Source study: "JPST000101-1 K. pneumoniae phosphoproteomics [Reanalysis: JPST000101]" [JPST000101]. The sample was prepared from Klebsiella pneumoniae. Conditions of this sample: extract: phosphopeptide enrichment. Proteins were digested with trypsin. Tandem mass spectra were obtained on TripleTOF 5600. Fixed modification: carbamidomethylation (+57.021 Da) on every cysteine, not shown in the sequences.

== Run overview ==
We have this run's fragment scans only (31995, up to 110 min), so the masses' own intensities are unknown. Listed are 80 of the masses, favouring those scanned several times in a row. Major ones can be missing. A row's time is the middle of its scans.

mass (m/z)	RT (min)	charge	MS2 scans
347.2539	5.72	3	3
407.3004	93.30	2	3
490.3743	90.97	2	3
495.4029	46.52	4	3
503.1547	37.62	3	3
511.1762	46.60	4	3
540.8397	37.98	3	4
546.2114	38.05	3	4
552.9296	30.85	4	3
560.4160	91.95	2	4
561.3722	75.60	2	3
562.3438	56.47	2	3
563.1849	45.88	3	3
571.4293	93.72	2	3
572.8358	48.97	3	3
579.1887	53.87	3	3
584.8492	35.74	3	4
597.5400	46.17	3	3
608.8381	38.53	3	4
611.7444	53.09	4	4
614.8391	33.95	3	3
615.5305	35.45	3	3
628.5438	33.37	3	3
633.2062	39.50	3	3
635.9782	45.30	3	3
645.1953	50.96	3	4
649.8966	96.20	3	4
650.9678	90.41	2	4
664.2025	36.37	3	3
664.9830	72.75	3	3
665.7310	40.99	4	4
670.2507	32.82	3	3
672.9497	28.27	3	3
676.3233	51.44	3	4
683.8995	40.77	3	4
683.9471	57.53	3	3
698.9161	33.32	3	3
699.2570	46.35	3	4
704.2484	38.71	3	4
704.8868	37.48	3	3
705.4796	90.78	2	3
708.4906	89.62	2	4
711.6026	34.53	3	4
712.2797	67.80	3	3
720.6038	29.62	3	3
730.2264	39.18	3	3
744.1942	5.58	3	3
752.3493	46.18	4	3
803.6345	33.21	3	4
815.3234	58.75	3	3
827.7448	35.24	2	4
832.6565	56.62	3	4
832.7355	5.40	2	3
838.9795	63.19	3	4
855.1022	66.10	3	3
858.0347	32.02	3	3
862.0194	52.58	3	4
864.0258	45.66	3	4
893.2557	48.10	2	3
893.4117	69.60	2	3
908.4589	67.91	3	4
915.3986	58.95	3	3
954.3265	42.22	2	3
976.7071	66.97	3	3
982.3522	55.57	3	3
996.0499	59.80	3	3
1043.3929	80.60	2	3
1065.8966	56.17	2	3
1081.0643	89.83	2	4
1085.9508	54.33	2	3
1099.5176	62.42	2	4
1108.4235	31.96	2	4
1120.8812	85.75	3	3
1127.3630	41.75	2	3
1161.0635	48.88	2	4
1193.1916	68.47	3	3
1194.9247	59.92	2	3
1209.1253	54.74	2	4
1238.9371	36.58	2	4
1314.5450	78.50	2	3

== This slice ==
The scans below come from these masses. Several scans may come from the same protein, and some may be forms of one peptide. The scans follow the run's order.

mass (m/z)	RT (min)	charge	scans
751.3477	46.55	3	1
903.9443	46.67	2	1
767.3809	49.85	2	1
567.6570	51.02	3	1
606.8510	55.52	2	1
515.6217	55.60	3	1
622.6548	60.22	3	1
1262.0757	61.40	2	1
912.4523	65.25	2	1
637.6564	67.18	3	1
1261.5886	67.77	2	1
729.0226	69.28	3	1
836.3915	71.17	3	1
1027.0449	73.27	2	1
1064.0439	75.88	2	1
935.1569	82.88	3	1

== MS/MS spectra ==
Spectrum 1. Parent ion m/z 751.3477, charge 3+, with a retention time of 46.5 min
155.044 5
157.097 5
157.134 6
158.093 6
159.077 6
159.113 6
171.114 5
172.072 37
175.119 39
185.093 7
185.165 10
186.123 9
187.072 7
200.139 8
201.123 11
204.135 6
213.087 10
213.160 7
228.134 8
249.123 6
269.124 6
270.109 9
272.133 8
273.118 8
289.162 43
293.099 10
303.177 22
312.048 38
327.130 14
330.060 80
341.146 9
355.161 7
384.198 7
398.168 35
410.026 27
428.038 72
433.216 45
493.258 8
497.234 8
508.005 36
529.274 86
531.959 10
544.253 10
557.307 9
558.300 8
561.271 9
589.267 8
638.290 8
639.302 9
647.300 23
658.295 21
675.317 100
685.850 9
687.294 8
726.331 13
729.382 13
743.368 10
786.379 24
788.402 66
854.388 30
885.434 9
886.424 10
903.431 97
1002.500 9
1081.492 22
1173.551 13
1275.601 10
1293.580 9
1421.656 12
Matched peaks: y1 +R at 175.119, y4 +GNS at 433.216, y5 +Q at 561.271, y6 +N at 675.317, y7 +I at 788.402, y8 +D at 903.431, y9 +V at 1002.500, y11 +GN at 1173.551, b2 +GN at 172.072, y1-NH3 at 158.093, y5-NH3 at 544.253, y5-H2O++ at 272.133, y6-NH3 at 658.295, b2-NH3 at 155.044, int. TGN at 273.118, int. PDN at 327.130, int. PDNA at 398.168, int. PDNAV at 497.234
Rank 1: GNYPDNAVFTGNVDINQGNSR - almost certain
Source protein: LPS-assembly protein LptD (lptD, A0A377XZX4)

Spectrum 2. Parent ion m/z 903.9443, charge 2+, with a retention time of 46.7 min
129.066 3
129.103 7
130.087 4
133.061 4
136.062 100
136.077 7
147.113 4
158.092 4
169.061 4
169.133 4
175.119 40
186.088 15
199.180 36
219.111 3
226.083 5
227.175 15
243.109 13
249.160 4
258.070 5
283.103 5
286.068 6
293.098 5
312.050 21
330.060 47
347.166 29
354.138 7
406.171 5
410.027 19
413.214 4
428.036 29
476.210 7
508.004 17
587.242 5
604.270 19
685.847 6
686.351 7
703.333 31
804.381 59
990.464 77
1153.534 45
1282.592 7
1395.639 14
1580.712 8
Matched peaks: y1 +R at 175.119, y3 +GD at 347.166, y4 +E at 476.210, y5 +Q at 604.270, y6 +V at 703.333, y7 +T at 804.381, y8 +W at 990.464, y9 +Y at 1153.534, y11 +NQ at 1395.639, y13 +GQ at 1580.712, b2 +LI at 227.175, y1-NH3 at 158.092, y5-NH3 at 587.242, a2 at 199.180, int. GQ at 186.088, int. QN at 243.109, int. NQY at 406.171, int. IGQN at 413.214, Imm-Y at 136.077
Rank 1: LIGQNQYWTVQEGDR - almost certain
Source protein: Murein L,D-transpeptidase (B5L96_21715, A0A422ZGV1)

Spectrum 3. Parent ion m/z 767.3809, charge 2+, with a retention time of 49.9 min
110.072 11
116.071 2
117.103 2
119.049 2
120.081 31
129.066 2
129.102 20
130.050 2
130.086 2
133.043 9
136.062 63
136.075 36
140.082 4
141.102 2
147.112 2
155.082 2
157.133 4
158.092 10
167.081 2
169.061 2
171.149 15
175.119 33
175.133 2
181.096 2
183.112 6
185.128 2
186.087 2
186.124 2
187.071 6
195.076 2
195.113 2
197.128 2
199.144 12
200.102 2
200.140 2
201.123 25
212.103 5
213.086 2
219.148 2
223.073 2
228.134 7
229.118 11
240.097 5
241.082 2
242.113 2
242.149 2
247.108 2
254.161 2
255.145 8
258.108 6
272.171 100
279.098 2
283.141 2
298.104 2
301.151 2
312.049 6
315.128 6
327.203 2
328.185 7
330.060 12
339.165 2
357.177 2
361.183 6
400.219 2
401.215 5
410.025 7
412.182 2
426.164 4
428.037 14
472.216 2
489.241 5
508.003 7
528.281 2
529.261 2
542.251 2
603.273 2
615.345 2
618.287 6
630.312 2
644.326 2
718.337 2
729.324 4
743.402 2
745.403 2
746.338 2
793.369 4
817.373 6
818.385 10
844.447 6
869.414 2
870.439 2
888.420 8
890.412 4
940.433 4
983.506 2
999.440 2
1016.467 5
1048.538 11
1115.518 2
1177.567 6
Matched peaks: y1 +R at 175.119, y2 +P at 272.171, y3 +E at 401.215, y5 +TL at 615.345, y6 +Q at 743.402, y7 +T at 844.447, y9 +GF at 1048.538, b2 +DL at 229.118, b3 +Q at 357.177, y1-NH3 at 158.092, y2-H2O at 254.161, y2-NH3 at 255.145, y11-H2O++ at 644.326, b3-H2O at 339.165, a2 at 201.123, int. QEG at 315.128, Imm-F at 120.081
Rank 1: DLQEGFTQTLEPR - almost certain
Source protein: LPS-assembly protein LptD (lptD, A0A377XZX4)

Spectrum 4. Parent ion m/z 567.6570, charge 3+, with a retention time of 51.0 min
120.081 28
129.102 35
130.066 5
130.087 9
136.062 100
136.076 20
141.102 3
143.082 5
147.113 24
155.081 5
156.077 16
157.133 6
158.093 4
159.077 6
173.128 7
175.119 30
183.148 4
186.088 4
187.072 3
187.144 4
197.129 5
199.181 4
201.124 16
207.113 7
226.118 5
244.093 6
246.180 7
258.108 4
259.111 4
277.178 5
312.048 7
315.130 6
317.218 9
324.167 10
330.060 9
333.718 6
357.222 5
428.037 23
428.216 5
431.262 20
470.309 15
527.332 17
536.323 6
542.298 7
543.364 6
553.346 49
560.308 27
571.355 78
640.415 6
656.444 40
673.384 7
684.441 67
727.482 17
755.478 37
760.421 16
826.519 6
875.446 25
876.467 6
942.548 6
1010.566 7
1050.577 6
Matched peaks: y1 +K at 147.113, y2 +V at 246.180, y3 +A at 317.218, y4 +N at 431.262, y5 +E at 560.308, y6 +I at 673.384, y7 +S at 760.421, y8 +D at 875.446, b3 +RVT at 357.222, b4 +I at 470.309, b5 +T at 571.355, b6 +I at 684.441, b7 +A at 755.478, b8 +A at 826.519, y1-H2O at 129.102, y1-NH3 at 130.087, y5-H2O at 542.298, b2-NH3++ at 120.081, b5-H2O at 553.346, b5-H2O++ at 277.178, b6-H2O++ at 333.718, b10-H2O at 1010.566, a5 at 543.364, a6 at 656.444, a7 at 727.482, int. AA at 143.082, int. NA-CO at 158.093, int. AD-CO at 159.077, int. VT-CO at 173.128, int. NA at 186.088, int. AD at 187.072, int. VT at 201.124, int. EN at 244.093, int. AAD at 258.108, int. ENA at 315.130, int. IENA at 428.216
Rank 1: RVTITIAADSIENAVK - almost certain
Source protein: Trigger factor (tig, A6T5H9)

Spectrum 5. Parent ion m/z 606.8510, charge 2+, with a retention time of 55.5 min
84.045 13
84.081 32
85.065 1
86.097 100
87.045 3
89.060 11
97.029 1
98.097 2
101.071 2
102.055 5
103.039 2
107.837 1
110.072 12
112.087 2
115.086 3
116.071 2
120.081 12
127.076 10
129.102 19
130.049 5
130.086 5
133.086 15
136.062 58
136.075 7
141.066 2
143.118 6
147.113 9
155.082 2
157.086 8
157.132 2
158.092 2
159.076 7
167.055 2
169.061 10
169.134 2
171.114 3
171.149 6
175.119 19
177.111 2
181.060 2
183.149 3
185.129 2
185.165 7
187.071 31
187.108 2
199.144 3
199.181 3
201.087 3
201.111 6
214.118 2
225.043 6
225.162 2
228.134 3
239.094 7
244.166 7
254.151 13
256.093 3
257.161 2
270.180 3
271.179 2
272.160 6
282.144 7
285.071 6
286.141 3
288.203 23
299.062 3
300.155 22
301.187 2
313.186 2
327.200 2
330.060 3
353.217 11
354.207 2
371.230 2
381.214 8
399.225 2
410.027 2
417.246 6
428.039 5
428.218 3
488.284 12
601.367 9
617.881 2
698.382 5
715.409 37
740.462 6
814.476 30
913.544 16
Matched peaks: y1 +R at 175.119, y2 +L at 288.203, y3 +E at 417.246, y4 +A at 488.284, y5 +L at 601.367, y5++ at 301.187, y6 +N at 715.409, y7 +V at 814.476, y8 +V at 913.544, b2 +EG at 187.071, b3 +I at 300.155, b4 +V at 399.225, y1-NH3 at 158.092, y2-NH3 at 271.179, y6-NH3 at 698.382, b2-H2O at 169.061, b3-H2O at 282.144, b4-H2O at 381.214, a1 at 102.055, a2 at 159.076, a3 at 272.160, a4 at 371.230, int. GI-CO at 143.118, int. LA-CO at 157.132, int. GI at 171.114, int. VV-CO at 171.149, int. LA at 185.129, int. VV at 199.144, int. AE at 201.087, int. VN at 214.118, int. NL at 228.134, int. GIV at 270.180, int. VVN at 313.186, int. VNL at 327.200, Imm-E-H2O at 84.045, Imm-L/I at 86.097, Imm-R-NH3 at 112.087
Rank 1: EGIVVNLAELR - almost certain
Source protein: Murein L,D-transpeptidase (B5L96_21715, A0A422ZGV1)

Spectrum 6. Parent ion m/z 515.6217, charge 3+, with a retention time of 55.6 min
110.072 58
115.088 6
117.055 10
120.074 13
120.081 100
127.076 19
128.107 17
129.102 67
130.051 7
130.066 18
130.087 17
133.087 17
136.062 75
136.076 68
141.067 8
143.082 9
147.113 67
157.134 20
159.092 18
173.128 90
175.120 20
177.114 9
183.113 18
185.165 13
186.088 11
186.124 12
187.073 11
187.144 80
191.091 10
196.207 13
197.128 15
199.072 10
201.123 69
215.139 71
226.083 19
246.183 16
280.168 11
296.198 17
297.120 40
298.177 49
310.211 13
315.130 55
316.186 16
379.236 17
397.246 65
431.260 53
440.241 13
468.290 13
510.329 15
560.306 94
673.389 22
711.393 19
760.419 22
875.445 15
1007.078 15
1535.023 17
Against scan 4, the neutral mass is about 156.11 Da lighter. Recurring here: scan 4's y1, y2, y4, y5, y6, y7 and y8. Moved by the same mass: that scan's b3 to 201.123 (b2 here).
Matched peaks: y1 +K at 147.113, y2 +V at 246.183, y4 +NA at 431.260, y5 +E at 560.306, y6 +I at 673.389, y7 +S at 760.419, y8 +D at 875.445, b2 +VT at 201.123, y1-H2O at 129.102, y1-NH3 at 130.087, b2-H2O at 183.113, b3-H2O at 296.198, b4-H2O at 397.246, b5-H2O at 510.329, a2 at 173.128, int. ENA-H2O at 297.120, int. TIT-H2O at 298.177, int. ENA at 315.130, int. TIT at 316.186
Rank 1: VTITIAADSIENAVK - almost certain
Source protein: Trigger factor (tig, A6T5H9)

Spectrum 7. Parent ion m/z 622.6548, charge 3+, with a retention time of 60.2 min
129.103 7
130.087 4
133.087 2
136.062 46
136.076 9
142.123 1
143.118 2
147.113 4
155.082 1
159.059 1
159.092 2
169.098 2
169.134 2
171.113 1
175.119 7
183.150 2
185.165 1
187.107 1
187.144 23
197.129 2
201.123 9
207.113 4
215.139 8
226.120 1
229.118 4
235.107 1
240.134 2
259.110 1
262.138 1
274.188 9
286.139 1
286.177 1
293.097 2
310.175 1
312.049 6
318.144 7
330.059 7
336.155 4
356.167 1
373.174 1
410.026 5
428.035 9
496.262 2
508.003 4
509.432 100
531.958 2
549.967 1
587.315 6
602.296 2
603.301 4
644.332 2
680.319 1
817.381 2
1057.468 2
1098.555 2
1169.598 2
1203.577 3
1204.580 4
Matched peaks: y1 +K at 147.113, y2 +D at 262.138, y6 at 680.319, y7 +H at 817.381, y11 at 1203.577, y11++ at 602.296, b2 +TI at 215.139, b3 +A at 286.177, y1-H2O at 129.103, y1-NH3 at 130.087, y3-H2O at 373.174, b2-H2O at 197.129, a2 at 187.144, Imm-Y at 136.076, y11 isotope at 1204.580
Rank 1: TIAYTLPAAFHAFAEDK - highly likely
Source protein: Murein L,D-transpeptidase (B5L96_21715, A0A422ZGV1)

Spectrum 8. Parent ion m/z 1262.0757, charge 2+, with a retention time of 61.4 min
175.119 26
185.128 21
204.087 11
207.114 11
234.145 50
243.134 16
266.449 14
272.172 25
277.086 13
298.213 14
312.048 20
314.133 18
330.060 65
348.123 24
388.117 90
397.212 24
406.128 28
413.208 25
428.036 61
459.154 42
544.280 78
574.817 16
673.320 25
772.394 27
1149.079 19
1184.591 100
Matched peaks: y2 +SK at 234.145, y3 +Y at 397.212, y4 +F at 544.280, y5 +E at 673.320, y6 +V at 772.394, y10 at 1184.591, b2 +AL at 185.128, b3 +I at 298.213, int. EM(ox)A at 348.123, int. EEM(ox)-H2O at 388.117, int. EEM(ox) at 406.128, int. PSEV at 413.208
Rank 1: ALIEEM(ox)ASAYEDPSEVVEFYSK - highly likely
Source protein: Trigger factor (tig, A6T5H9)

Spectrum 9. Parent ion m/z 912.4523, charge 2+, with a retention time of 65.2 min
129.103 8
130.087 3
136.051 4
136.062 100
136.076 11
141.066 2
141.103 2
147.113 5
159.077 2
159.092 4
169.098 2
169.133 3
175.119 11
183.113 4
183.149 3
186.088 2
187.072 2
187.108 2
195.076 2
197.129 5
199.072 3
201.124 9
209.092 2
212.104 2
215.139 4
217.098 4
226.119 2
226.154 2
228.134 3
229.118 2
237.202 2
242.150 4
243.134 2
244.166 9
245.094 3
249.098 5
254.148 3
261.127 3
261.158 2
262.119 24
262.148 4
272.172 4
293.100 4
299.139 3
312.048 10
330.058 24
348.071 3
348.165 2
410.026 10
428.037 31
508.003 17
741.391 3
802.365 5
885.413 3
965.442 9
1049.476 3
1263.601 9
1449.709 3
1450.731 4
Matched peaks: y1 +R at 175.119, y2 +S at 262.148, y6 at 802.365, y7 +Y at 965.442, y10 +GQI at 1263.601, y12 +SV at 1449.709, b2 +FN at 262.119, b2-NH3 at 245.094, Imm-Y at 136.076
Rank 1: FNISVGQIYYFTESR - almost certain
Source protein: LPS-assembly protein LptD (lptD, A0A377XZX4)

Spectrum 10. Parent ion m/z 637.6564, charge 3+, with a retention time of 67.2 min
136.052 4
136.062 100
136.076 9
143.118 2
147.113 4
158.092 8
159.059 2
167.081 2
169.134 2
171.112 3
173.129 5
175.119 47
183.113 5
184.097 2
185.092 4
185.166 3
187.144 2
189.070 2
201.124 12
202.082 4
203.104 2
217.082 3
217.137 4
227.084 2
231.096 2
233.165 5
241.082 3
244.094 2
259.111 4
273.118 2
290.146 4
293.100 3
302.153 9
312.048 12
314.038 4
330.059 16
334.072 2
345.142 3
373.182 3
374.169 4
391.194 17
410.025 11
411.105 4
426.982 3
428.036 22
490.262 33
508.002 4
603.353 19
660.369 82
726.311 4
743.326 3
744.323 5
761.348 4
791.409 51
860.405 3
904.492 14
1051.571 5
Matched peaks: y1 +R at 175.119, y2 +D at 290.146, y3 +T at 391.194, y4 +V at 490.262, y5 +L at 603.353, y6 +G at 660.369, y7 +M at 791.409, y8 +L at 904.492, y9 +F at 1051.571, b2 +VT at 201.124, b8 at 860.405, y1-NH3 at 158.092, y2-NH3 at 273.118, y3-H2O at 373.182, y3-NH3 at 374.169, b2-H2O at 183.113, b7-H2O at 743.326, a2 at 173.129, int. GL-CO at 143.118, int. GL at 171.112, int. TT-H2O at 185.092, int. MG at 189.070, int. NS at 202.082, int. TT at 203.104, int. SE at 217.082, int. TE at 231.096, int. EN at 244.094, int. LMG at 302.153, int. TEN at 345.142
Rank 1: VTTENSEVFLMGLVTDR - almost certain
Source protein: Hemolysin (osmY_3, A0A4P0YGY9)

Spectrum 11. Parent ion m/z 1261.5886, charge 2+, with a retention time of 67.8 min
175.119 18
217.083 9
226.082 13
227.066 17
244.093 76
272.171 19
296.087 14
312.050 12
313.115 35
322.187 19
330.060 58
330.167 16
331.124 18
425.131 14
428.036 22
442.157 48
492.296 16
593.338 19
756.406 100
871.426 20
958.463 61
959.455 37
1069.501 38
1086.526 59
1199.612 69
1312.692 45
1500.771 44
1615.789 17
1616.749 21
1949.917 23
Matched peaks: y1 +R at 175.119, y2 +F at 322.187, y4 +GL at 492.296, y5 +T at 593.338, y6 +Y at 756.406, y7 +D at 871.426, y8 +S at 958.463, y9 +Q at 1086.526, y10 +L at 1199.612, y11 +L at 1312.692, y13 +ST at 1500.771, y14 +D at 1615.789, y17 +GNY at 1949.917, b2 +DQ at 244.093, b3 +S at 331.124, y9-NH3 at 1069.501, b2-H2O at 226.082, b2-NH3 at 227.066, b3-H2O at 313.115, b4-H2O at 442.157, int. SE at 217.083, int. SEI at 330.167
Rank 1: DQSEIGNYDSTLLQSDYTGLFR - almost certain
Source protein: LPS-assembly protein LptD (lptD, A0A377XZX4)

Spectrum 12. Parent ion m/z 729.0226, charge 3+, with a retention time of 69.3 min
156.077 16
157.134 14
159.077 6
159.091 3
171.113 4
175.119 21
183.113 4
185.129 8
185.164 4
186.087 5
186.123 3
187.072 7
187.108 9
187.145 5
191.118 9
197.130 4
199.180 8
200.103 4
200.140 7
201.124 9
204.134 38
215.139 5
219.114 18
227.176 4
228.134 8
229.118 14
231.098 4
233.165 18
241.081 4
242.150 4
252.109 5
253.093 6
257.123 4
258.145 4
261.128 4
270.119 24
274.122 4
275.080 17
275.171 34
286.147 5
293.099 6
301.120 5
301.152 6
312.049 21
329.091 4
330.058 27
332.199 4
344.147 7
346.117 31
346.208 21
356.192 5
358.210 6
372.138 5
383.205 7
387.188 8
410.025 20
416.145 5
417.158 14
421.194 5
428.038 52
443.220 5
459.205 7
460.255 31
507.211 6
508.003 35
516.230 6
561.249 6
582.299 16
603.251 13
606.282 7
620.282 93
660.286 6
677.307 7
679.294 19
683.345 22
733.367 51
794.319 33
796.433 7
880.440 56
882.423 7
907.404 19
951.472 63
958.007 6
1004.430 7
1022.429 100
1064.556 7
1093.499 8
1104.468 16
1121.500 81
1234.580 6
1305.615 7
Matched peaks: y2 +GK at 204.134, y3 +A at 275.171, y4 +A at 346.208, y5 +N at 460.255, y6 +C at 620.282, y7 +L at 733.367, y8 +F at 880.440, y9 +A at 951.472, y10 +I at 1064.556, b2 +KE at 258.145, b3 +E at 387.188, b4 +E at 516.230, b5 +Y at 679.294, b6 +D at 794.319, b7 +L at 907.404, b8 +D at 1022.429, b9 +V at 1121.500, b9++ at 561.249, b10 +I at 1234.580, b11 +A at 1305.615, y2-H2O at 186.123, y2-NH3 at 187.108, y5-NH3 at 443.220, y6-NH3 at 603.251, b8-H2O at 1004.430, b9-NH3 at 1104.468, a9 at 1093.499, int. IA-CO at 157.134, int. IA at 185.129, int. NA at 186.087, int. AF-CO at 191.118, int. AAG at 200.103, int. DL-CO at 201.124, int. AF at 219.114, int. DL at 229.118, int. NAA at 257.123, int. LC at 274.122, int. CN at 275.080, int. IAF at 332.199, int. DLD at 344.147, int. CNA at 346.117, int. CNAA at 417.158, int. LCNA at 459.205, int. YDLD at 507.211
Rank 1: KEEEYDLDVIAFLCNAAGK - almost certain
Source protein: Tellurium resistance protein (terX, H6U1V6)

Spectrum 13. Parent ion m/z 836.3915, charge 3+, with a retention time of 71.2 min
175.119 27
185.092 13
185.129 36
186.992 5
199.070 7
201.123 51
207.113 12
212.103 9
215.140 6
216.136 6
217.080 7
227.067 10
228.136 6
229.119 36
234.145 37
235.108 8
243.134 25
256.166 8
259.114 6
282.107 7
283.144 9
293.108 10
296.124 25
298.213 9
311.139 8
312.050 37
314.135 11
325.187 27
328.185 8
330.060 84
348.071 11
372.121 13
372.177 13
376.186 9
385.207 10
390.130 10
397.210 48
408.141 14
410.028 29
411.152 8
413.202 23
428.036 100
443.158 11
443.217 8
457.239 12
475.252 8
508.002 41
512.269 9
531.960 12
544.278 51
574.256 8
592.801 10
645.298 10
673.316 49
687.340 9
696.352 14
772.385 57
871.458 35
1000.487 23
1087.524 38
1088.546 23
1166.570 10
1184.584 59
Against scan 8, this peptide measures about 15.98 Da lighter. Recurring here: that scan's b2, b3, y2, y3, y4, y5, y6 and y10.
Matched peaks: y2 +SK at 234.145, y3 +Y at 397.210, y4 +F at 544.278, y5 +E at 673.316, y6 +V at 772.385, y7 +V at 871.458, y9 +SE at 1087.524, y10 +P at 1184.584, y10++ at 592.801, b2 +AL at 185.129, b3 +I at 298.213, b6 +EEM at 687.340, y2-H2O at 216.136, y10-H2O at 1166.570, int. PSE-H2O at 296.124, int. PSE at 314.135, int. EVV at 328.185, int. IEE at 372.177, int. VEF at 376.186, int. YED-H2O at 390.130, int. YED at 408.141, int. PSEV at 413.202, int. VVEF at 475.252, int. PSEVV at 512.269
Rank 1: ALIEEMASAYEDPSEVVEFYSK - almost certain
Source protein: Trigger factor (tig, A6T5H9)

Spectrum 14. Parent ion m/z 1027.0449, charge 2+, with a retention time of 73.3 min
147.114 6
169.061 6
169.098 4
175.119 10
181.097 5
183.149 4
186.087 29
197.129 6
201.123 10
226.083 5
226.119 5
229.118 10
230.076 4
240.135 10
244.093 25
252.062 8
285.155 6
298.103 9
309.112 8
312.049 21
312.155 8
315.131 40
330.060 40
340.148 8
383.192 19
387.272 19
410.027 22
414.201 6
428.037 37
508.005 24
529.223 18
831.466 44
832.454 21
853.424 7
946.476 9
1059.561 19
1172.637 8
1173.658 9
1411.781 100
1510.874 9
Matched peaks: y1 +R at 175.119, y3 +VL at 387.272, y7 at 831.466, y8 +D at 946.476, y9 +I at 1059.561, y10 +L at 1172.637, y13 +PAA at 1411.781, y14 +V at 1510.874, b2 +AN at 186.087, b3 +E at 315.131, b2-NH3 at 169.061, b3-NH3 at 298.103, int. PA at 169.098, int. VP at 197.129, int. ID-CO at 201.123, int. NE-H2O at 226.083, int. ID at 229.118, int. PAA at 240.135, int. NE at 244.093, int. DVP at 312.155, int. DVPA at 383.192
Rank 1: ANEIDVPAALIDSEIDVLR - almost certain
Source protein: Trigger factor (tig, A6T5H9)

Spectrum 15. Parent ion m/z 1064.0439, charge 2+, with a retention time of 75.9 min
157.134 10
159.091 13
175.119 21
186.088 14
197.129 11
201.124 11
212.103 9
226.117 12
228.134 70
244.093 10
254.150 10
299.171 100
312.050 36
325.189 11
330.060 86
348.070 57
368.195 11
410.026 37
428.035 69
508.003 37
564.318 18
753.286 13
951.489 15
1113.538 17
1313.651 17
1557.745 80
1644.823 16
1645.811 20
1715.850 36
Matched peaks: y1 +R at 175.119, y4 +ELF at 564.318, y9 at 1113.538, y11 +AE at 1313.651, y13 +PF at 1557.745, y15 +AS at 1715.850, b2 +IN at 228.134, b3 +A at 299.171, int. NA at 186.088, int. SL at 201.124
Rank 1: INAIASPFAEYASLDELFR - highly likely
Source protein: Ferritin (ftnA, A0A5C2LJ82)

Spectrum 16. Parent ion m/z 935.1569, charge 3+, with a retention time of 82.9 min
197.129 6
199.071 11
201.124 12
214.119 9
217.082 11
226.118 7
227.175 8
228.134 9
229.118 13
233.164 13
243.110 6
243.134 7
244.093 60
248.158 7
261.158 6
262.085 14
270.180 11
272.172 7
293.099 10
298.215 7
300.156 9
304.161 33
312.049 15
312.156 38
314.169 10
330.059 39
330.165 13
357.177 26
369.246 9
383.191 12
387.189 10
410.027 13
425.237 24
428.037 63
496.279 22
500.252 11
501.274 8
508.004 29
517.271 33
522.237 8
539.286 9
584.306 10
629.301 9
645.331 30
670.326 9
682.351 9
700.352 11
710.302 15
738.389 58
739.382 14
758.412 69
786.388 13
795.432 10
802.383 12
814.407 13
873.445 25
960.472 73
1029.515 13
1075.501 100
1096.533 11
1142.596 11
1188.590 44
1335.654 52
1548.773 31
Matched peaks: y2 +ER at 304.161, y4 +NV at 517.271, y5 +Q at 645.331, y6 +I at 758.412, y7 +D at 873.445, y8 +S at 960.472, y9 +D at 1075.501, y10 +L at 1188.590, y11 +F at 1335.654, y14 +GGV at 1548.773, b2 +ES at 217.082, b3 +I at 330.165, b10 at 1029.515, b11 +L at 1142.596, y4-NH3 at 500.252, y5-H2O++ at 314.169, b2-H2O at 199.071, b3-H2O at 312.156, b4-H2O at 425.237, b5-H2O at 496.279, int. SI at 201.124, int. NV at 214.119, int. IL at 227.175, int. IGG at 228.134, int. VE at 229.118, int. FL-CO at 233.164, int. QN at 243.110, int. FL at 261.158, int. ILA at 298.215, int. LAD at 300.156, int. DIQ at 357.177, int. ADTV at 387.189
Rank 1: ESILADTVEALIGGVFLDSDIQNVER - highly likely
Source protein: Ribonuclease 3 (rnc, A6TCI1)

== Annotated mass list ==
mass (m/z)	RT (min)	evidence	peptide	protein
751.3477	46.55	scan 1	GNYPDNAVFTGNVDINQGNSR	lptD
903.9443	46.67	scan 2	LIGQNQYWTVQEGDR	Murein L,D-transpeptidase (A0A422ZGV1)
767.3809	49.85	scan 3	DLQEGFTQTLEPR	lptD
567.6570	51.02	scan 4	RVTITIAADSIENAVK	tig
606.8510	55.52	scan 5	EGIVVNLAELR	Murein L,D-transpeptidase (A0A422ZGV1)
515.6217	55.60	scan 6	VTITIAADSIENAVK	tig
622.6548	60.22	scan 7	TIAYTLPAAFHAFAEDK	Murein L,D-transpeptidase (A0A422ZGV1)
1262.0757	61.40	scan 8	ALIEEM(ox)ASAYEDPSEVVEFYSK	tig
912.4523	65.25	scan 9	FNISVGQIYYFTESR	lptD
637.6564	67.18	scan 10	VTTENSEVFLMGLVTDR	Hemolysin (A0A4P0YGY9)
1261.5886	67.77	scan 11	DQSEIGNYDSTLLQSDYTGLFR	lptD
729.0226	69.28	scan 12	KEEEYDLDVIAFLCNAAGK	terX
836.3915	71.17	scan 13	ALIEEMASAYEDPSEVVEFYSK	tig
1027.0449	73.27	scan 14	ANEIDVPAALIDSEIDVLR	tig
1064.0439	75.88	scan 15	INAIASPFAEYASLDELFR	ftnA
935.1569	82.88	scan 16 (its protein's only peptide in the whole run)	ESILADTVEALIGGVFLDSDIQNVER	rnc (rests on one peptide)

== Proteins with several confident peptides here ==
- Scans 1, 3, 9 and 11: 4 peptides of LPS-assembly protein LptD (lptD, A0A377XZX4). These scans cover residues 61-81, 496-508, 518-539 and 572-586 of its 782 residues.
- Scans 2, 5 and 7: 3 peptides of Murein L,D-transpeptidase (B5L96_21715, A0A422ZGV1). These scans cover residues 35-49, 97-107 and 266-282 of its 328 residues.
- Scans 4, 6, 8, 13 and 14: 4 peptides of Trigger factor (tig, A6T5H9). These scans cover residues 14-29, 297-315 and 369-390 of its 432 residues.